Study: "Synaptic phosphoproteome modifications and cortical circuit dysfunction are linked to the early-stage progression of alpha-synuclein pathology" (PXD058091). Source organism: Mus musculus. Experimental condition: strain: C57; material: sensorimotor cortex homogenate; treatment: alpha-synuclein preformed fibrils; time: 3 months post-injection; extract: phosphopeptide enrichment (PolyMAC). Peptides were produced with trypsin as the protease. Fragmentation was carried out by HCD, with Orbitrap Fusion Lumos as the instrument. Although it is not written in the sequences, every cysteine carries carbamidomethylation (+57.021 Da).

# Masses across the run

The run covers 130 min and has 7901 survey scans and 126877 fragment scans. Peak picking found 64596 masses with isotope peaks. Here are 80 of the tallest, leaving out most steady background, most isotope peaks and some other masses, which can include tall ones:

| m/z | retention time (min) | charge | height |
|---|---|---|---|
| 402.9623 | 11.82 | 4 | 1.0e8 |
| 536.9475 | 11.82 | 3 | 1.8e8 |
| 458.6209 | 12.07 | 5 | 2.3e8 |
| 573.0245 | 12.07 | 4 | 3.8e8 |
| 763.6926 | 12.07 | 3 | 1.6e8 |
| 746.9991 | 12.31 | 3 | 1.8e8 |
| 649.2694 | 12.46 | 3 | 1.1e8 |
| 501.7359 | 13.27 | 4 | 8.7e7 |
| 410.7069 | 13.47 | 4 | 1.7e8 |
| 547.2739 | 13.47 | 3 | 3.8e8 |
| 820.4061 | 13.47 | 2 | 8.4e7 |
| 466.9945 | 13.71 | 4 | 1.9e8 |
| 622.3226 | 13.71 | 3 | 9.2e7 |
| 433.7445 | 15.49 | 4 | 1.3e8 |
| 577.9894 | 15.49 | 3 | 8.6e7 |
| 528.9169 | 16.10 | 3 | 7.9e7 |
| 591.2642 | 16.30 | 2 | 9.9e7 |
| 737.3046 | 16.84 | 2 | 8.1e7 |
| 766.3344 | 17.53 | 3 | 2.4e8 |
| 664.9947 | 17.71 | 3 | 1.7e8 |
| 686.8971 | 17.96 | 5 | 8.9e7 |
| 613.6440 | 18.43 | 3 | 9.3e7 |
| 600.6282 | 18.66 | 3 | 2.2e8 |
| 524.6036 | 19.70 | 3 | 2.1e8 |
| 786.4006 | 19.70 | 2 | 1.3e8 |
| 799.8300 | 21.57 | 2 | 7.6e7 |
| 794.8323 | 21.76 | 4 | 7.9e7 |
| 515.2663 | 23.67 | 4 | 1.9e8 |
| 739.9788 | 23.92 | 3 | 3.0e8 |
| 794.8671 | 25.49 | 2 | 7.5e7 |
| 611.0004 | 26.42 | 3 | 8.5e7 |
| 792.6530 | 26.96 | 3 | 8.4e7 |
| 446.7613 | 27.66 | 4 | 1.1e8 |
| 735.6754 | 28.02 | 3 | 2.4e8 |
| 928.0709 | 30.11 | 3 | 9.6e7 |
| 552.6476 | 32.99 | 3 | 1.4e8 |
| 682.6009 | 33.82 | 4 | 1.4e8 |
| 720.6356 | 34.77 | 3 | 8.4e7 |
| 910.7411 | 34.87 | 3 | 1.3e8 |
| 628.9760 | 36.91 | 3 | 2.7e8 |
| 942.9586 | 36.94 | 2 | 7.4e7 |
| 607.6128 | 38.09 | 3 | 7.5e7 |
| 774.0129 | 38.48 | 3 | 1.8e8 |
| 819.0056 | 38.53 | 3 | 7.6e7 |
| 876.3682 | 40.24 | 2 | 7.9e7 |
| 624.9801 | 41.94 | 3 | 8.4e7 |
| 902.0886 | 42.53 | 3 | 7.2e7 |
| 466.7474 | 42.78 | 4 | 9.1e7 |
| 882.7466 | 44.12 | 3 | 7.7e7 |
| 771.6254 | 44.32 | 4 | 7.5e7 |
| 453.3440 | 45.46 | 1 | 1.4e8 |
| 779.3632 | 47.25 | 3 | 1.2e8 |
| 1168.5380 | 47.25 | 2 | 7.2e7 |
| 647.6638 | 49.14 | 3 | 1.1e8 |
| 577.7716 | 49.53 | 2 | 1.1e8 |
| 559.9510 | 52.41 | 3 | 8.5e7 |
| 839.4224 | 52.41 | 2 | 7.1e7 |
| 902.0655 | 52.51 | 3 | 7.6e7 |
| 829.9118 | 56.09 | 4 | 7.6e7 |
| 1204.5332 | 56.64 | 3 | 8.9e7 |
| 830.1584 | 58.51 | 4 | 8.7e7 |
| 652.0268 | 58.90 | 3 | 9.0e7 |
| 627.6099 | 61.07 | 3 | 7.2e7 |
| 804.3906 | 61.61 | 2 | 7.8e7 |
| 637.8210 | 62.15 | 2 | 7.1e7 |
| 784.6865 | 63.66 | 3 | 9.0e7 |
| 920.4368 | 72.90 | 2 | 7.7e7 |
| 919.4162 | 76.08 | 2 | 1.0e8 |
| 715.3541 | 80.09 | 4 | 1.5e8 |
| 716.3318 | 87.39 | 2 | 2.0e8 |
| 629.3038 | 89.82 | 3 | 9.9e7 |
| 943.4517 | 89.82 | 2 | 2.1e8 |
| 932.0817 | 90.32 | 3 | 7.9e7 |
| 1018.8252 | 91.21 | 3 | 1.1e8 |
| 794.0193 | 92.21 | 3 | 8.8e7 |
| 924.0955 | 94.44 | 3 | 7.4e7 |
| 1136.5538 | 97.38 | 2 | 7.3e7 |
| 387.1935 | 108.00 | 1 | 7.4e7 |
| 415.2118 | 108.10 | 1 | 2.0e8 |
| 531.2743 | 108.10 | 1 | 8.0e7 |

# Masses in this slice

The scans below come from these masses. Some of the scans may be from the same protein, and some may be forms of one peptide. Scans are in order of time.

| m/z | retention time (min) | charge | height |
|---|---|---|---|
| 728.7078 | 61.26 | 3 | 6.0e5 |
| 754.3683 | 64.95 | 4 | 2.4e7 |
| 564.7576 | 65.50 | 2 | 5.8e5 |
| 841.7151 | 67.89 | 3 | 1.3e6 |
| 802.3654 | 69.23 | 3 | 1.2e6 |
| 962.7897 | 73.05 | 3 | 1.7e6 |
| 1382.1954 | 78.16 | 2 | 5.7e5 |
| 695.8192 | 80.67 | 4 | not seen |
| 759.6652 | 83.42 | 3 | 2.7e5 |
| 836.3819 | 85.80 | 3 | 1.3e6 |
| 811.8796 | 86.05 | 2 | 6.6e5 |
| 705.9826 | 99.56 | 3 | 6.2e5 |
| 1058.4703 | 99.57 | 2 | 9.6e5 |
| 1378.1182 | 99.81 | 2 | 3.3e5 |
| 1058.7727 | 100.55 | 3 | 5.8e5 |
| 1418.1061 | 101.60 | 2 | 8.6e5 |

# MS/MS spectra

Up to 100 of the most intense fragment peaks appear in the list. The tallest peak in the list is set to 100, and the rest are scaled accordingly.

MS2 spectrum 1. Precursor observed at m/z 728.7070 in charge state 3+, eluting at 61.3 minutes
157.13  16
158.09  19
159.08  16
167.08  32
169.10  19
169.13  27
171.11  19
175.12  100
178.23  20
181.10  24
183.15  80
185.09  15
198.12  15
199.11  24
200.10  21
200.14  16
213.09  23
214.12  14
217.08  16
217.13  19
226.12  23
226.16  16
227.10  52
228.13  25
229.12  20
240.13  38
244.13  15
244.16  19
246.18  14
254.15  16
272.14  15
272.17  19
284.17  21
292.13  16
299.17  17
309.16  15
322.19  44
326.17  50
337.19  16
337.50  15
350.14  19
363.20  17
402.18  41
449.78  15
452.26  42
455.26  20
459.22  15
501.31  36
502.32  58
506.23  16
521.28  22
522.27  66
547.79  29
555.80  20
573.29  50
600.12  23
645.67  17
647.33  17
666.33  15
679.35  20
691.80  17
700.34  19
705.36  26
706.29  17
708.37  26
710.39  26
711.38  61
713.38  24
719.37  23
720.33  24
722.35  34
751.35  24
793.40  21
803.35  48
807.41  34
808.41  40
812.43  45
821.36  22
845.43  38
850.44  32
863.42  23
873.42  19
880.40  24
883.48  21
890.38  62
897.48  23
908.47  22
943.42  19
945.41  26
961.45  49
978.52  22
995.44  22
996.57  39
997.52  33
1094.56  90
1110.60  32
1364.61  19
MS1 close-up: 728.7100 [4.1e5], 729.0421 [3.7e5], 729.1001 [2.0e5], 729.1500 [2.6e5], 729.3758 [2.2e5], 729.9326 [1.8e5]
Identified fragments: 284.17 y2 +HK | 452.26 y4 +PA | 706.29 y6 +SS[Phospho] | 803.35 y7 +P | 402.18 y7²⁺ | 890.38 y8 +S | 850.44 y16²⁺ | 229.12 b2 +LD | 713.38 b6 | 996.57 b9 +VLA | 1110.60 b10 +N | 555.80 b10²⁺ | 521.28 y5-H3PO4 | 705.36 y7-H3PO4 | 863.42 y9-H3PO4 | 943.42 y9-H2O
Candidate: LDQKDLVLANLASPSS[Phospho]PAHK
Estimated confidence: 95%
Other contenders: n/a

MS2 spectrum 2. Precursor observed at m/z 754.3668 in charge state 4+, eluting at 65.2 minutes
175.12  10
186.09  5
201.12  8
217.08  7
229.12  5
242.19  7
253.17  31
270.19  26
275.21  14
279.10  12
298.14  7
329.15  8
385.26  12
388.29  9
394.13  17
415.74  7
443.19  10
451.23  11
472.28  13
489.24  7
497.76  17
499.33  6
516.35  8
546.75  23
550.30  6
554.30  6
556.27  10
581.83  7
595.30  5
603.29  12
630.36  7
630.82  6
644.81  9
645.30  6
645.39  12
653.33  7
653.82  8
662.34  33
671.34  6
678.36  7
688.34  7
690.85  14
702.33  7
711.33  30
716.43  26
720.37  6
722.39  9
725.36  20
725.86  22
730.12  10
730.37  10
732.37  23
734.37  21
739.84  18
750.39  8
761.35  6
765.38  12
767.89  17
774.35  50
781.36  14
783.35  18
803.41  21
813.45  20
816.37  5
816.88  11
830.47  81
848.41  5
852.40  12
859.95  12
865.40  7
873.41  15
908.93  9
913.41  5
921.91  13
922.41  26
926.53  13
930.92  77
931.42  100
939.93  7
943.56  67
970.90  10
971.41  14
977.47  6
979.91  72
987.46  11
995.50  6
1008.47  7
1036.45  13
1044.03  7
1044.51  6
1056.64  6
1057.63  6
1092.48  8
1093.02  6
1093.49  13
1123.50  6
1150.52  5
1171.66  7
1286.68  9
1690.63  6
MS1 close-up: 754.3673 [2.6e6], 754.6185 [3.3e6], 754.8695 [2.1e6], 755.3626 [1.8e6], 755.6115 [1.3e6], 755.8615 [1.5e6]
Identified fragments: 275.21 y2 +KK | 388.29 y3 +L | 516.35 y4 +Q | 645.39 y5 +E | 716.43 y6 +A | 830.47 y7 +N | 415.74 y7²⁺ | 943.56 y8 +L | 472.28 y8²⁺ | 1056.64 y9 +I | 1171.66 y10 +D | 1286.68 y11 +D | 270.19 b2 +LR | 848.41 b7 | 977.47 b8 +E | 489.24 b8²⁺ | 1092.48 b9 +D | 546.75 b9²⁺ | 603.29 b10²⁺ +L | 653.82 b11²⁺ +T | 711.33 b12²⁺ +D | 739.84 b13²⁺ +G | 783.35 b14²⁺ +S | 922.41 b16²⁺ +YD | 979.91 b17²⁺ +D | 1036.45 b18²⁺ +I | 499.33 y4-NH3 | 813.45 y7-NH3 | 926.53 y8-NH3 | 253.17 b2-NH3 | 175.12 b3-H2O²⁺ | 497.76 b9-H3PO4²⁺ | 554.30 b10-H3PO4²⁺ | 644.81 b11-H2O²⁺ | 645.30 b11-NH3²⁺ | 662.34 b12-H3PO4²⁺ | 702.33 b12-H2O²⁺ | 690.85 b13-H3PO4²⁺ | 734.37 b14-H3PO4²⁺ | 774.35 b14-H2O²⁺ | 873.41 b16-H3PO4²⁺ | 913.41 b16-H2O²⁺ | 930.92 b17-H3PO4²⁺ | 970.90 b17-H2O²⁺ | 971.41 b17-NH3²⁺ | 987.46 b18-H3PO4²⁺ | 186.09 int. NA | 201.12 int. DL-CO | 217.08 int. TD | 229.12 int. DL | 242.19 int. LK | 279.10 int. YD | 329.15 int. AEQ | 394.13 int. YDD | 443.19 int. NAEQ | 931.42 b17-H3PO4²⁺+i
Candidate: LRPS[Phospho]RSAEDLTDGSYDDILNAEQLKK
Estimated confidence: 55%
Other contenders: LRPSRS[Phospho]AEDLTDGSYDDILNAEQLKK 40%

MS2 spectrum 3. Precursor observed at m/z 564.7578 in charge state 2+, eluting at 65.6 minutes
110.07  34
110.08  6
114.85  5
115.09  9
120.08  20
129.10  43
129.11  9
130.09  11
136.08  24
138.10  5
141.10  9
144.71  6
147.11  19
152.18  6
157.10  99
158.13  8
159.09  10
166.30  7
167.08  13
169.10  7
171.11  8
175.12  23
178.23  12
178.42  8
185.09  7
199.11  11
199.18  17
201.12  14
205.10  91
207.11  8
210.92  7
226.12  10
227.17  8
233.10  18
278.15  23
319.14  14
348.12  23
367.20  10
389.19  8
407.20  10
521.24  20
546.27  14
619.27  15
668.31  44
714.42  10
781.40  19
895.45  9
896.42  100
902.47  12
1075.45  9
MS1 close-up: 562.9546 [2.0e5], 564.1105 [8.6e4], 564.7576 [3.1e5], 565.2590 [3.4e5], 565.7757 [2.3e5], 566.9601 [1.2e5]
Identified fragments: 147.11 y1 +K | 278.15 y2 +M | 407.20 y3 +E | 521.24 y4 +N | 668.31 y5 +F | 781.40 y6 +I | 896.42 y7 +D | 233.10 b2 +TM | 348.12 b3 +D | 129.10 y1-H2O | 130.09 y1-NH3 | 389.19 y3-H2O | 205.10 a2 | 120.08 imm. F
Candidate: TMDIFNEMK
Estimated confidence: 99%
Other contenders: n/a

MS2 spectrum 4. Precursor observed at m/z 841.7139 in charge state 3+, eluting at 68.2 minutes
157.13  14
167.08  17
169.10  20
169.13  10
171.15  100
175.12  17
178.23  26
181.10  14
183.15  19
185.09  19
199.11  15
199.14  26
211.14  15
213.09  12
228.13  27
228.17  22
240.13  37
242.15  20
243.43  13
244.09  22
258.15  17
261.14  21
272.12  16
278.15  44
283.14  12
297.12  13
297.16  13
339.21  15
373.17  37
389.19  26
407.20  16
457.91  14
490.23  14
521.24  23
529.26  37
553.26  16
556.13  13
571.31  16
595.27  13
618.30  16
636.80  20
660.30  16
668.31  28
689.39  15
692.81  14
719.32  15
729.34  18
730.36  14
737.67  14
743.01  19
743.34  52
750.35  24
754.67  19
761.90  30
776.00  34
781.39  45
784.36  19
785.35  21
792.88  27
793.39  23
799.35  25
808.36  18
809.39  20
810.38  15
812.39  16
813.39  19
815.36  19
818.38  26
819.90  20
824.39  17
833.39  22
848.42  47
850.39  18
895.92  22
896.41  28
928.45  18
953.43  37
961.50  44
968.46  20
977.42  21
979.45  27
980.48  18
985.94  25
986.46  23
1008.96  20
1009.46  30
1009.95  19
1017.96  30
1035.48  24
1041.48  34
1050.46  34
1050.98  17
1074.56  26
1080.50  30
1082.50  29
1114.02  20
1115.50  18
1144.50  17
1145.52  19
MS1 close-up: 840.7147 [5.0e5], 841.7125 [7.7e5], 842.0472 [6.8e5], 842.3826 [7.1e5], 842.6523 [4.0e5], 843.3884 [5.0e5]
Relative to scan 3, this peptide measures about 1394.62 Da heavier. Recurring here: scan 3's y2, y3, y4, y5, y6 and y7.
Identified fragments: 278.15 y2 +MK | 407.20 y3 +E | 521.24 y4 +N | 668.31 y5 +F | 781.39 y6 +I | 896.41 y7 +D | 1144.50 y9 +TM[Oxidation] | 636.80 y10²⁺ +K | 199.14 b2 +VV | 571.31 b5 +KED | 389.19 y3-H2O | 1080.50 y9-CH4SO | 692.81 y11-NH3²⁺ | 784.36 y13-H3PO4²⁺ | 1114.02 y19-H3PO4²⁺ | 1050.46 b18-NH3²⁺ | 171.15 a2 | 272.12 int. DGV | 373.17 int. KED
Candidate: VVKEDGVMS[Phospho]PEKTM[Oxidation]DIFNEMK
Estimated confidence: 95%
Other contenders: n/a

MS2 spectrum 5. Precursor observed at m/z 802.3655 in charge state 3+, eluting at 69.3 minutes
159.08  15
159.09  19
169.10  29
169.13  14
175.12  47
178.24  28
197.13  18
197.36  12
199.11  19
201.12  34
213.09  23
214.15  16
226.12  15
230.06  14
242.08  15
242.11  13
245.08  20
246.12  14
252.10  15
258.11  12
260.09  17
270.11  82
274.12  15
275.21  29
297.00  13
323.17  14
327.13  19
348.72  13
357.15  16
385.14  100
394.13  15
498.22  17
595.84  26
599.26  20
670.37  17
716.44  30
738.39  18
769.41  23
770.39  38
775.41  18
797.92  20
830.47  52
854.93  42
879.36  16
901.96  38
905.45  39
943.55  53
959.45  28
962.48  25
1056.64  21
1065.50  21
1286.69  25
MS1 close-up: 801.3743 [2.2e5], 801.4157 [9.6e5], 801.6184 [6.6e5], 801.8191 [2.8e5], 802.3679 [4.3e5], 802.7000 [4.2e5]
Identified fragments: 275.21 y2 +KK | 716.44 y6 | 830.47 y7 +N | 943.55 y8 +L | 1056.64 y9 +I | 1286.69 y11 +DD | 854.93 y15²⁺ | 905.45 y16²⁺ +T | 270.11 b3-H3PO4 | 385.14 b4-H3PO4 | 498.22 b5-H3PO4 | 599.26 b6-H3PO4 | 242.08 int. DGS-H2O | 260.09 int. DGS
Candidate: S[Phospho]AEDLTDGSYDDILNAEQLKK
Estimated confidence: 99%
Other contenders: n/a

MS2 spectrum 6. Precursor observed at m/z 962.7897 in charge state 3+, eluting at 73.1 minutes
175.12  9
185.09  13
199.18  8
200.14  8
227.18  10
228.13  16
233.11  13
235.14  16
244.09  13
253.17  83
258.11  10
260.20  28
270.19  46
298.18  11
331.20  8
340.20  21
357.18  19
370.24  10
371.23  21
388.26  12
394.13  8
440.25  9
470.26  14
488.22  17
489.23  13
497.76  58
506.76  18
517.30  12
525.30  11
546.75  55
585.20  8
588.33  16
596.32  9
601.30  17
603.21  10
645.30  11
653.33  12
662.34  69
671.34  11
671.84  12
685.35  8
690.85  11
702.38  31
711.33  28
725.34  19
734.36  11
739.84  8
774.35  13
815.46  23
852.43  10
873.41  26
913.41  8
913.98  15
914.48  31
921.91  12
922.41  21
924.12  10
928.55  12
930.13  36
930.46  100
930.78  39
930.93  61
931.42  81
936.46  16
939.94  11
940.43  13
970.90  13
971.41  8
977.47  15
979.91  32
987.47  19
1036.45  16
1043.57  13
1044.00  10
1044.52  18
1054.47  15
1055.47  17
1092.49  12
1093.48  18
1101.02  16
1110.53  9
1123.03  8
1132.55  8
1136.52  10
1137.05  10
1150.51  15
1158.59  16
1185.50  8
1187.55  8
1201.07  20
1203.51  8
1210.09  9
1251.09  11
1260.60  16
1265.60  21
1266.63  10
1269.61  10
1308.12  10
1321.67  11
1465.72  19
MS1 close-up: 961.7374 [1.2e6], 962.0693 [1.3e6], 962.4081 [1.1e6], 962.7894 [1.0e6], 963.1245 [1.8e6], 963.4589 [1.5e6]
Identified fragments: 260.20 y2 +LK | 388.26 y3 +Q | 517.30 y4 +E | 588.33 y5 +A | 702.38 y6 +N | 815.46 y7 +L | 928.55 y8 +I | 1043.57 y9 +D | 1158.59 y10 +D | 1321.67 y11 +Y | 1465.72 y13 +GS | 270.19 b2 +LR | 977.47 b8 | 489.23 b8²⁺ | 1092.49 b9 +D | 546.75 b9²⁺ | 711.33 b12²⁺ +LTD | 739.84 b13²⁺ +G | 922.41 b16²⁺ +SYD | 979.91 b17²⁺ +D | 1036.45 b18²⁺ +I | 370.24 y3-H2O | 371.23 y3-NH3 | 685.35 y6-NH3 | 253.17 b2-NH3 | 175.12 b3-H2O²⁺ | 340.20 b6-H3PO4²⁺ | 440.25 b8-H3PO4²⁺ | 497.76 b9-H3PO4²⁺ | 1187.55 b10-H2O | 645.30 b11-NH3²⁺ | 662.34 b12-H3PO4²⁺ | 690.85 b13-H3PO4²⁺ | 734.36 b14-H3PO4²⁺ | 774.35 b14-H2O²⁺ | 873.41 b16-H3PO4²⁺ | 930.93 b17-H3PO4²⁺ | 970.90 b17-H2O²⁺ | 971.41 b17-NH3²⁺ | 987.47 b18-H3PO4²⁺ | 1044.00 b19-H3PO4²⁺ | 1101.02 b20-H3PO4²⁺ | 1201.07 b22-H3PO4²⁺ | 930.13 p-H3PO4³⁺ | 185.09 int. PS | 199.18 int. IL-CO | 200.14 int. LN-CO | 227.18 int. IL | 228.13 int. LN | 258.11 int. EQ | 930.46 p-H3PO4³⁺+i | 931.42 b17-H3PO4²⁺+i
Candidate: LRPSRS[Phospho]AEDLTDGSYDDILNAEQLK
Estimated confidence: 60%
Other contenders: LRPS[Phospho]RSAEDLTDGSYDDILNAEQLK 35%

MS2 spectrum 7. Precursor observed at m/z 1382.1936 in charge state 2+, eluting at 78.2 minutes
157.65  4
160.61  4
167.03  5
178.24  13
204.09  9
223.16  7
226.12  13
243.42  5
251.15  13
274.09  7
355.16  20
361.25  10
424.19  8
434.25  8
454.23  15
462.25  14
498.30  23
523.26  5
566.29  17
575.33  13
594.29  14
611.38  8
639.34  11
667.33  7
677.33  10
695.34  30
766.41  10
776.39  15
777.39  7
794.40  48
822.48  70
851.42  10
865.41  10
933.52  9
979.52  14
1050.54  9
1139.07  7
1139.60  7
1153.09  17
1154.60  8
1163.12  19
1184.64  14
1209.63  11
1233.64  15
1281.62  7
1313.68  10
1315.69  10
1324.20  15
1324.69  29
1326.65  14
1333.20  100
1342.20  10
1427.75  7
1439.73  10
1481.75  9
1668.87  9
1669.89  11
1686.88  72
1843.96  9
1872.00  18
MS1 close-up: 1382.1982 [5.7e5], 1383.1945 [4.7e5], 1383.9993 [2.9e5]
Identified fragments: 361.25 y3 +ITK | 498.30 y4 +H | 611.38 y5 +L | 822.48 y7 +PN | 1184.64 y10 +SFQ | 1313.68 y11 +E | 1686.88 y14 +PYL | 1872.00 y16 +GK | 1050.54 y18²⁺ +EV | 1163.12 y20²⁺ +PQ | 933.52 y8-NH3 | 1668.87 y14-H2O | 1154.60 y20-NH3²⁺ | 566.29 b6-H3PO4 | 695.34 b7-H3PO4 | 794.40 b8-H3PO4 | 851.42 b9-H3PO4 | 979.52 b10-H3PO4 | 1481.75 b14-H3PO4 | 1153.09 b21-H3PO4²⁺ | 1209.63 b22-H3PO4²⁺ | 1333.20 p-H3PO4²⁺ | 223.16 int. LH-CO | 226.12 int. PQ | 251.15 int. LH | 355.16 int. PQE | 454.23 int. PQEV | 462.25 int. PNLH | 575.33 int. PNLHI
Candidate: LSAS[Phospho]PQEVGKPYLESFQPNLHITK
Estimated confidence: 75%
Other contenders: LS[Phospho]ASPQEVGKPYLESFQPNLHITK 20%

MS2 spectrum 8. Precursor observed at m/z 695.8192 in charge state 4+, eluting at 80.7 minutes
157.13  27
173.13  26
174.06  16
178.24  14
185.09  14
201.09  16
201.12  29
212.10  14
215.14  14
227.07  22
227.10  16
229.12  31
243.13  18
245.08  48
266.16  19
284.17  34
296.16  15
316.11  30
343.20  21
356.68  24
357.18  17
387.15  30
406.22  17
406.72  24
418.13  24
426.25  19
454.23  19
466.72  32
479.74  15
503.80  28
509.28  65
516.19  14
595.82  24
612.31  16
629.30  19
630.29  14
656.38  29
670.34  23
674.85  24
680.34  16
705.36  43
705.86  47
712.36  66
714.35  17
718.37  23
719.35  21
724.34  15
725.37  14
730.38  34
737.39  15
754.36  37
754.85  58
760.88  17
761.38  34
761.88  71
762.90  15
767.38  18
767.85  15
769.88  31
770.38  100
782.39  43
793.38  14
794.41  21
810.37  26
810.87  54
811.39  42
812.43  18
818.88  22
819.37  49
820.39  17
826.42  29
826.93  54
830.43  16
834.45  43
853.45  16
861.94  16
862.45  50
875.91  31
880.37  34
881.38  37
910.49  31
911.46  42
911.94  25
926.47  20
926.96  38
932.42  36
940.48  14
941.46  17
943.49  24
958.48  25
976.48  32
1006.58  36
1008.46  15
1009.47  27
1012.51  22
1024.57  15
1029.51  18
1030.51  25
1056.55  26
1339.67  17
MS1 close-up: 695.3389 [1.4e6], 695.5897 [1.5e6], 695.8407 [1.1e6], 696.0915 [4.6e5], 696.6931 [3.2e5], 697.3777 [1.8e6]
Identified fragments: 656.38 y6 | 1006.58 y9 +PPR | 503.80 y9²⁺ | 810.87 y15²⁺ | 174.06 b1 +[Acetyl]-M | 418.13 b3 +ED | 595.82 y11-H3PO4²⁺ | 674.85 y13-H3PO4²⁺ | 718.37 y14-H3PO4²⁺ | 761.88 y15-H3PO4²⁺
Candidate: [Acetyl]-MEDIDQSSLVSSSADS[Phospho]PPRPPPAFK
Estimated confidence: 90%
Other contenders: n/a

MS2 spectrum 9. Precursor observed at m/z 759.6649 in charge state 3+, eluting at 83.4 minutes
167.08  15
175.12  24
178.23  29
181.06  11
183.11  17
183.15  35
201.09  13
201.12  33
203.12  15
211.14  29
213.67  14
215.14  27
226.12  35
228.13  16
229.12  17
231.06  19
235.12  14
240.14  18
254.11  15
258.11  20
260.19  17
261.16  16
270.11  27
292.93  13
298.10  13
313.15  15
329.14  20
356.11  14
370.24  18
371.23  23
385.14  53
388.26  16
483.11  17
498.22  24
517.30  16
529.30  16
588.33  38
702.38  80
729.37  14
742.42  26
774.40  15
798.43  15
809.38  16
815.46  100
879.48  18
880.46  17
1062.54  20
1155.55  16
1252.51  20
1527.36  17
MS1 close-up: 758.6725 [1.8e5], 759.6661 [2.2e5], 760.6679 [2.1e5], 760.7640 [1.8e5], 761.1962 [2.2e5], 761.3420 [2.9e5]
Compared with scan 5, the neutral mass is about 128.10 Da lighter. Shifted by that mass: scan 5's y6 to 588.33 (y5 here), y7 to 702.38 (y6 here), y8 to 815.46 (y7 here).
Identified fragments: 260.19 y2 +LK | 388.26 y3 +Q | 517.30 y4 +E | 588.33 y5 +A | 702.38 y6 +N | 815.46 y7 +L | 483.11 b4 | 370.24 y3-H2O | 371.23 y3-NH3 | 798.43 y7-NH3 | 270.11 b3-H3PO4 | 385.14 b4-H3PO4 | 498.22 b5-H3PO4 | 329.14 int. AEQ
Candidate: S[Phospho]AEDLTDGSYDDILNAEQLK
Estimated confidence: 90%
Other contenders: n/a

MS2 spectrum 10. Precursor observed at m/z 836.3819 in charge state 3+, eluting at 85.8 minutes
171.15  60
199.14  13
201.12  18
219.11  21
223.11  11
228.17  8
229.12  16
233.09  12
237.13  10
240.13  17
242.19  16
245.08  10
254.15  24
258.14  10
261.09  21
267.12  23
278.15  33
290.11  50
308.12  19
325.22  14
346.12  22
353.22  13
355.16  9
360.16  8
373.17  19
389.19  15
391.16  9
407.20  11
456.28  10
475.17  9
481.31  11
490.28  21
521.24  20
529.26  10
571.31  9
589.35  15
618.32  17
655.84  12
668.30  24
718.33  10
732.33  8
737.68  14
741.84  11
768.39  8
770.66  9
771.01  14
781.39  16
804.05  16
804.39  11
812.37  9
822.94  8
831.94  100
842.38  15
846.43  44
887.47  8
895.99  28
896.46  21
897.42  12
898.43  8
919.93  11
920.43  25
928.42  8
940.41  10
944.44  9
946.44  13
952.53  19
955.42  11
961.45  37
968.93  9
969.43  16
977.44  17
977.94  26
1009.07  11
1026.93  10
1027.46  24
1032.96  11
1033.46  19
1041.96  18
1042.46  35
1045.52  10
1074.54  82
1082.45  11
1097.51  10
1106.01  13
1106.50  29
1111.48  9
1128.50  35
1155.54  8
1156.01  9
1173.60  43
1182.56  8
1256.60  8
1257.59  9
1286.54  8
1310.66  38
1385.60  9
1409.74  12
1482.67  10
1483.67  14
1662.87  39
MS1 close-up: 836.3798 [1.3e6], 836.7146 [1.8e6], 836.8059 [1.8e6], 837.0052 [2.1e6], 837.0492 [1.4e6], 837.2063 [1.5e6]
Relative to scan 4, this peptide measures about 16.00 Da lighter. Recurring here: that scan's b2, b5, y2, y3, y4, y5 and y6. Shifted by that mass: that scan's y9 to 1128.50.
Identified fragments: 278.15 y2 +MK | 407.20 y3 +E | 521.24 y4 +N | 668.30 y5 +F | 781.39 y6 +I | 1027.46 y8 +MD | 1128.50 y9 +T | 1256.60 y10 +K | 741.84 y12²⁺ +PE | 940.41 y15²⁺ +VMS[Phospho] | 968.93 y16²⁺ +G | 199.14 b2 +VV | 456.28 b4 +KE | 571.31 b5 +D | 920.43 b16²⁺ | 389.19 y3-H2O | 1111.48 y9-NH3 | 919.93 y16-H3PO4²⁺ | 977.44 y17-H3PO4²⁺ | 1082.45 y18-NH3²⁺ | 1106.01 y19-H3PO4²⁺ | 1155.54 y20-H3PO4²⁺ | 732.33 b13-NH3²⁺ | 1041.96 b18-H2O²⁺ | 1042.46 b18-NH3²⁺ | 171.15 a2 | 355.16 int. KED-H2O | 360.16 int. MDI | 373.17 int. KED | 391.16 int. FNE | 969.43 y16²⁺+i | 977.94 y17-H3PO4²⁺+i
Candidate: VVKEDGVMS[Phospho]PEKTMDIFNEMK
Estimated confidence: 99%
Other contenders: n/a

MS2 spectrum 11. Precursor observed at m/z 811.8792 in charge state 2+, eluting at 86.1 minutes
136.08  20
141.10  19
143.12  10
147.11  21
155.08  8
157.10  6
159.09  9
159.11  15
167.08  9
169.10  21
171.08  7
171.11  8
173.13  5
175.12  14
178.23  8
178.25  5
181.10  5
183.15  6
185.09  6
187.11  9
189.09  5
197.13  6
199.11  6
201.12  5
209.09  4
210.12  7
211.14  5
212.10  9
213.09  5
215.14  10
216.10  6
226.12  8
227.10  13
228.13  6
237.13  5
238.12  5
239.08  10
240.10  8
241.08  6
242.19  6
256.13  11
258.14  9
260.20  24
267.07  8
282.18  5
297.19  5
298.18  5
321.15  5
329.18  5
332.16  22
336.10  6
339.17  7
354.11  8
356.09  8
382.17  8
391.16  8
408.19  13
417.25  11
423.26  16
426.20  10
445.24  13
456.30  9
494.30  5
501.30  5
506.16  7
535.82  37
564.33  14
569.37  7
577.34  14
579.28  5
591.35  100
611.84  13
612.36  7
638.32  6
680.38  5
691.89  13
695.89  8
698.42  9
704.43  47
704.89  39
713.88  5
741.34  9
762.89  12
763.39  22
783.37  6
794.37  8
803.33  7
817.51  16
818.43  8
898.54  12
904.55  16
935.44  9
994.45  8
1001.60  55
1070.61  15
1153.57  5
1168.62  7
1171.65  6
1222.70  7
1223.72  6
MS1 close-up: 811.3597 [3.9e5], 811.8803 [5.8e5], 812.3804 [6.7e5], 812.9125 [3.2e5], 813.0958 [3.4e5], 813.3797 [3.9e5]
Identified fragments: 147.11 y1 +K | 260.20 y2 +L | 423.26 y3 +Y | 494.30 y4 +A | 591.35 y5 +P | 704.43 y6 +L | 817.51 y7 +I | 904.55 y8 +S | 1001.60 y9 +P | 501.30 y9²⁺ | 267.07 b2 +S[Phospho]V | 354.11 b3 +S | 242.19 y2-H2O | 1070.61 y10-H3PO4 | 535.82 y10-H3PO4²⁺ | 169.10 b2-H3PO4 | 256.13 b3-H3PO4 | 336.10 b3-H2O | 239.08 a2 | 762.89 p-H3PO4²⁺ | 157.10 int. PS-CO | 159.11 int. VS-CO | 167.08 int. PS-H2O | 171.08 int. ST-H2O | 173.13 int. SI-CO | 183.15 int. LP-CO | 185.09 int. PS | 187.11 int. VS | 189.09 int. ST | 201.12 int. SI | 211.14 int. LP | 282.18 int. LPA | 298.18 int. PSI | 332.16 int. PAY | 356.09 int. STS[Phospho] | 445.24 int. LPAY | 136.08 imm. Y
Candidate: S[Phospho]VSTS[Phospho]PSILPAYLK
Estimated confidence: 80%
Other contenders: SVS[Phospho]TS[Phospho]PSILPAYLK 20%

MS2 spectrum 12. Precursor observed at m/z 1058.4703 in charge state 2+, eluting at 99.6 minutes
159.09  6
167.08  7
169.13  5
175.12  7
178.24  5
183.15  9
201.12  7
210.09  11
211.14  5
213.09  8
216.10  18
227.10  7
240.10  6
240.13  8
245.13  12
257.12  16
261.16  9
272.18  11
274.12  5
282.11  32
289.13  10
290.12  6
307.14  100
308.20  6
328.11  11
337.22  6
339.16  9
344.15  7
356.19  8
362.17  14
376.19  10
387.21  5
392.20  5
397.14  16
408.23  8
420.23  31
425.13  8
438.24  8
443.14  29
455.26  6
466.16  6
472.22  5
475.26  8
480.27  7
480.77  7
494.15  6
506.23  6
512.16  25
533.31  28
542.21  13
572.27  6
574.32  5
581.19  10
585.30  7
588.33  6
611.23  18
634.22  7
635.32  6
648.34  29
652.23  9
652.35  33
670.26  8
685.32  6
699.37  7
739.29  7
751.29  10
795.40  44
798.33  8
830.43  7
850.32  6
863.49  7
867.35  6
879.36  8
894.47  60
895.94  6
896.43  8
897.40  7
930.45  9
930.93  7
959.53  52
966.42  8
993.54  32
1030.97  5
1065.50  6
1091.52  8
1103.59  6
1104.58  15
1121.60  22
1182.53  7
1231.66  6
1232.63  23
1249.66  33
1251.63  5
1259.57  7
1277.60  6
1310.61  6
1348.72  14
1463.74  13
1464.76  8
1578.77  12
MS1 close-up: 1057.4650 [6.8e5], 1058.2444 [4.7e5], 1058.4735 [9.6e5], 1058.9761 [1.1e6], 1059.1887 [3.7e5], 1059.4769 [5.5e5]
Identified fragments: 307.14 y2 +CK | 420.23 y3 +I | 533.31 y4 +L | 648.34 y5 +D | 795.40 y6 +F | 894.47 y7 +V | 993.54 y8 +V | 1121.60 y9 +Q | 1249.66 y10 +Q | 1348.72 y11 +V | 1463.74 y12 +D | 1578.77 y13 +D | 895.94 y15²⁺ +PD | 289.13 y2-H2O | 290.12 y2-NH3 | 1103.59 y9-H2O | 1104.58 y9-NH3 | 1231.66 y10-H2O | 1232.63 y10-NH3 | 930.45 y16-H3PO4²⁺ | 328.11 int. PDD | 356.19 int. VQQ | 362.17 int. VFD | 376.19 int. FDL | 387.21 int. LIC | 443.14 int. PDDD | 455.26 int. VQQV | 542.21 int. PDDDV | 896.43 y15²⁺+i
Candidate: ASS[Phospho]PDDDVQQVVFDLICK
Estimated confidence: 90%
Other contenders: AS[Phospho]SPDDDVQQVVFDLICK 5%

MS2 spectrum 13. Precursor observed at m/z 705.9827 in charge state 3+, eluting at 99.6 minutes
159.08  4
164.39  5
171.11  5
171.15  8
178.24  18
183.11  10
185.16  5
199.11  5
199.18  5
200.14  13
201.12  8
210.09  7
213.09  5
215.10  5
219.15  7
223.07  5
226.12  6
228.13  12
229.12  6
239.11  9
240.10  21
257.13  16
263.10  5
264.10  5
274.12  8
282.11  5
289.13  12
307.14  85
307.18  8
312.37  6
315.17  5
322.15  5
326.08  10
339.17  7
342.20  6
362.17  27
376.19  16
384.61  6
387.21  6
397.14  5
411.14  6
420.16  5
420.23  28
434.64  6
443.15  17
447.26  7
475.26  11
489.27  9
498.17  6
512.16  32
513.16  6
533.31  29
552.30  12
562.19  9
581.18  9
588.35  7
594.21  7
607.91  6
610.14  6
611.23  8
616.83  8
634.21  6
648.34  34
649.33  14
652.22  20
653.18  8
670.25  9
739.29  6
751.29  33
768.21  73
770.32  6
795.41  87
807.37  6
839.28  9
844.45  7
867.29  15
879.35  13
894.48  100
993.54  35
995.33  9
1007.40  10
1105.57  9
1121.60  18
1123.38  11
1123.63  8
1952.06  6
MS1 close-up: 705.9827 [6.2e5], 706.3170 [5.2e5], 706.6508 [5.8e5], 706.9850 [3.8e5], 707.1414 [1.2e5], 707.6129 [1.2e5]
The same neutral mass as scan 12, at another charge and at about the same time. Shared peaks include scan 12's y2, y3, y4, y5, y6, y7, y8 and y9.
Identified fragments: 307.14 y2 +CK | 420.23 y3 +I | 533.31 y4 +L | 648.34 y5 +D | 795.41 y6 +F | 894.48 y7 +V | 993.54 y8 +V | 1121.60 y9 +Q | 159.08 b2 +AS | 326.08 b3 +S[Phospho] | 653.18 b6 +PDD | 768.21 b7 +D | 995.33 b9 +VQ | 289.13 y2-H2O | 552.30 y9-H2O²⁺ | 200.14 int. VQ-CO | 201.12 int. DL-CO | 213.09 int. PD | 215.10 int. DV | 228.13 int. VQ | 229.12 int. DL | 257.13 int. QQ | 263.10 int. FD | 274.12 int. IC | 342.20 int. DLI | 362.17 int. VFD | 376.19 int. FDL | 387.21 int. LIC | 475.26 int. VFDL | 489.27 int. FDLI
Candidate: ASS[Phospho]PDDDVQQVVFDLICK
Estimated confidence: 95%
Other contenders: n/a

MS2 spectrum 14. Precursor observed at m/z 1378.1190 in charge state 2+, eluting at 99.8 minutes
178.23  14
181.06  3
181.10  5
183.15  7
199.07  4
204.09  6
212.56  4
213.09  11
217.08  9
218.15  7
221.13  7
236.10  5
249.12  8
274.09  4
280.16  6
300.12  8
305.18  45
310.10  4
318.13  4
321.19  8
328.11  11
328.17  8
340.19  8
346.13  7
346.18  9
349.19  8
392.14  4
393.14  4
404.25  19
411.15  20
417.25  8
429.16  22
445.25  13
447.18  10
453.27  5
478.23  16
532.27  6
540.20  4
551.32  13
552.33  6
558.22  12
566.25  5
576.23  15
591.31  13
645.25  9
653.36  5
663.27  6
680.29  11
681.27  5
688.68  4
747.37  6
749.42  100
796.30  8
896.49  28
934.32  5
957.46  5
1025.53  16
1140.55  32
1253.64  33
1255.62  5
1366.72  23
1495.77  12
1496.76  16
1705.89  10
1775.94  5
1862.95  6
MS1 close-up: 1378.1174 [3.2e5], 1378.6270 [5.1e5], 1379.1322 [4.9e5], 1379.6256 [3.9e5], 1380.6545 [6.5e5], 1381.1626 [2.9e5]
Identified fragments: 218.15 y2 +AK | 305.18 y3 +S | 404.25 y4 +V | 551.32 y5 +F | 749.42 y7 +PT | 896.49 y8 +F | 1025.53 y9 +E | 1140.55 y10 +D | 1253.64 y11 +I | 1366.72 y12 +I | 1495.77 y13 +E | 1705.89 y15 +PI | 217.08 b2 +ES | 346.13 b3 +E | 447.18 b4 +T | 681.27 b6 +FS | 796.30 b7 +D | 199.07 b2-H2O | 328.11 b3-H2O | 429.16 b4-H2O | 576.23 b5-H2O | 663.27 b6-H2O | 318.13 a3 | 221.13 int. TF-CO | 249.12 int. TF | 328.17 int. FPT-H2O | 340.19 int. PIE | 346.18 int. FPT | 392.14 int. DEF | 445.25 int. PTFV | 532.27 int. PTFVS | 1496.76 y13+i
Candidate: ESETFSDSS[Phospho]PIEIIDEFPTFVSAK
Estimated confidence: 80%
Other contenders: ESETFSDS[Phospho]SPIEIIDEFPTFVSAK 20%

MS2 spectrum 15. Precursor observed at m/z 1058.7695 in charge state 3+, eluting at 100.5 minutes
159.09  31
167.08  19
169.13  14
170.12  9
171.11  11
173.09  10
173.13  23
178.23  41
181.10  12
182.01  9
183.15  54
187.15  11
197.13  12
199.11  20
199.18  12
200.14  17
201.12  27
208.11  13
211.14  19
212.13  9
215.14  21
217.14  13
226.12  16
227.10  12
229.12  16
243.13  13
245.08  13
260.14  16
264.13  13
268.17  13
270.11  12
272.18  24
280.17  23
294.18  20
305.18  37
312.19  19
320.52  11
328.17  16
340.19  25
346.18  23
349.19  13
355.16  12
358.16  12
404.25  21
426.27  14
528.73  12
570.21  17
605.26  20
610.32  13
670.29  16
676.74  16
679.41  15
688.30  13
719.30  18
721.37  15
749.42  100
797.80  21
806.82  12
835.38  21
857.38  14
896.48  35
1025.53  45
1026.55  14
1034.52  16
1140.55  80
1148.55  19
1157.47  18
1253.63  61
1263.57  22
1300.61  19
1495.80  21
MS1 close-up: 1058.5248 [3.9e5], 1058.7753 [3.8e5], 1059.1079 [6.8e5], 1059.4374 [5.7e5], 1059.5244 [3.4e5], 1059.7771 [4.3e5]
Identified fragments: 305.18 y3 +SAK | 404.25 y4 +V | 749.42 y7 +PTF | 896.48 y8 +F | 1025.53 y9 +E | 1140.55 y10 +D | 1253.63 y11 +I | 260.14 b2 +MK | 605.26 b5 +ESE | 201.12 y2-NH3 | 688.30 b6-H3PO4 | 835.38 b7-H3PO4 | 328.17 int. FPT-H2O | 346.18 int. FPT
Candidate: MKESET[Phospho]FSDS[Phospho]S[Phospho]PIEIIDEFPTFVSAK
Estimated confidence: 30%
Other contenders: MKESETFS[Phospho]DS[Phospho]S[Phospho]PIEIIDEFPTFVSAK 25%; MKESET[Phospho]FS[Phospho]DSS[Phospho]PIEIIDEFPTFVSAK 15%; MKES[Phospho]ETFSDS[Phospho]S[Phospho]PIEIIDEFPTFVSAK 5%; other 25%

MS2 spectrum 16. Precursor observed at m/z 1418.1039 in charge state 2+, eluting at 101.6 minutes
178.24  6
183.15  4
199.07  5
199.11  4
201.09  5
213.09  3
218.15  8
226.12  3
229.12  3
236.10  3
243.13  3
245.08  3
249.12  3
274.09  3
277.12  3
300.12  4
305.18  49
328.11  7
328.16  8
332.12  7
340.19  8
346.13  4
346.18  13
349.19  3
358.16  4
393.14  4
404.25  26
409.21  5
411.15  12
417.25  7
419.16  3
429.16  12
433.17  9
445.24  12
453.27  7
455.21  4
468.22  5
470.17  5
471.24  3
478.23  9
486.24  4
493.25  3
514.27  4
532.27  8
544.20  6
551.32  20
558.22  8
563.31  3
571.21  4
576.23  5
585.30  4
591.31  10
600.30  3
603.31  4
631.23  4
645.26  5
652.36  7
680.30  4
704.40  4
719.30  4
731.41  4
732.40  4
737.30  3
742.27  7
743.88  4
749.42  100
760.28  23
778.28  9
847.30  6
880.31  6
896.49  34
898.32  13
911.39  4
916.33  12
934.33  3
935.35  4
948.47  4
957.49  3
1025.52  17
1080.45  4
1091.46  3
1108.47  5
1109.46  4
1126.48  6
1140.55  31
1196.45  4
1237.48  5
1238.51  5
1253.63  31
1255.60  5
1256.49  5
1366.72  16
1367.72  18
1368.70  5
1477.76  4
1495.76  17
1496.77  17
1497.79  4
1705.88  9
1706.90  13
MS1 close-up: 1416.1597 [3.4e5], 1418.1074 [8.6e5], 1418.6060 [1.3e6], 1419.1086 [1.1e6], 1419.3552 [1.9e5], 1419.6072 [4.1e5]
Identified fragments: 218.15 y2 +AK | 305.18 y3 +S | 404.25 y4 +V | 551.32 y5 +F | 652.36 y6 +T | 749.42 y7 +P | 896.49 y8 +F | 1025.52 y9 +E | 1140.55 y10 +D | 1253.63 y11 +I | 1366.72 y12 +I | 1495.76 y13 +E | 1705.88 y15 +PI | 346.13 b3 +ESE | 731.41 y7-H2O | 732.40 y7-NH3 | 1477.76 y13-H2O | 199.07 b2-H2O | 328.11 b3-H2O | 429.16 b4-H2O | 576.23 b5-H2O | 778.28 b7-H2O | 199.11 int. PT | 229.12 int. ID | 243.13 int. IE | 245.08 int. DE | 249.12 int. TF | 277.12 int. EF | 328.16 int. FPT-H2O | 340.19 int. PIE | 346.18 int. FPT | 358.16 int. IDE | 445.24 int. PTFV | 453.27 int. PIEI | 471.24 int. EIID | 532.27 int. PTFVS | 603.31 int. PTFVSA | 1367.72 y12+i | 1496.77 y13+i
Candidate: ESETFSDS[Phospho]S[Phospho]PIEIIDEFPTFVSAK
Estimated confidence: 30%
Other contenders: ESETFS[Phospho]DSS[Phospho]PIEIIDEFPTFVSAK 25%; ESET[Phospho]FSDSS[Phospho]PIEIIDEFPTFVSAK 15%; ES[Phospho]ETFSDSS[Phospho]PIEIIDEFPTFVSAK 5%; other 25%

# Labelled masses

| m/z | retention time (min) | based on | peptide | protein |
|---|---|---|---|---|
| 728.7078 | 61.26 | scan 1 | LDQKDLVLANLASPSS[Phospho]PAHK | Terf2 |
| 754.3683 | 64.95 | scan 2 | LRPS[Phospho]RSAEDLTDGSYDDILNAEQLKK (site uncertain) | Armc10 |
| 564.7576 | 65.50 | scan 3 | TMDIFNEMK | Rtn4 |
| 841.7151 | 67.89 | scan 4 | VVKEDGVMS[Phospho]PEKTM[Oxidation]DIFNEMK | Rtn4 |
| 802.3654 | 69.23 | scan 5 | S[Phospho]AEDLTDGSYDDILNAEQLKK | Armc10 |
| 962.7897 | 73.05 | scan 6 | LRPSRS[Phospho]AEDLTDGSYDDILNAEQLK (site uncertain) | Armc10 |
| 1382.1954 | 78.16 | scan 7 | LSAS[Phospho]PQEVGKPYLESFQPNLHITK (site uncertain) | Rtn4 |
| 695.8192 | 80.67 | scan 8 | [Acetyl]-MEDIDQSSLVSSSADS[Phospho]PPRPPPAFK | Rtn4 |
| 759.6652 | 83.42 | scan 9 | S[Phospho]AEDLTDGSYDDILNAEQLK | Armc10 |
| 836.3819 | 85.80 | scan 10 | VVKEDGVMS[Phospho]PEKTMDIFNEMK | Rtn4 |
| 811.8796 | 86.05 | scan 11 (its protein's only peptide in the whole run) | S[Phospho]VSTS[Phospho]PSILPAYLK (site uncertain) | Gprin3 (rests on one peptide) |
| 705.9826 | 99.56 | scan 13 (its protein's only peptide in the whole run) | ASS[Phospho]PDDDVQQVVFDLICK | Dop1a (rests on one peptide) |
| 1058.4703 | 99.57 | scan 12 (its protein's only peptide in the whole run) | ASS[Phospho]PDDDVQQVVFDLICK (site uncertain) | Dop1a (rests on one peptide) |
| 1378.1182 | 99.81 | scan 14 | ESETFSDSS[Phospho]PIEIIDEFPTFVSAK (site uncertain) | Rtn4 |
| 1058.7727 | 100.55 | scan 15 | MKESET[Phospho]FSDS[Phospho]S[Phospho]PIEIIDEFPTFVSAK (only a guess) | Rtn4, if the peptide is right |
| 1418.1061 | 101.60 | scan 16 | ESETFSDS[Phospho]S[Phospho]PIEIIDEFPTFVSAK (site uncertain) | Rtn4 |

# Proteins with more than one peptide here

- Scans 2, 5, 6 and 9: 4 peptides of Armadillo repeat-containing protein 10 (Armc10, Q9D0L7). These scans cover residues 38-63 of its 306 residues.
- Scans 3, 4, 7, 8, 10, 14 and 16: 5 peptides of Reticulon-4 (Rtn4, Q99P72). These scans cover residues 1-25, 336-356, 765-788 and 831-854 of its 1162 residues. Scan 15 may belong here too.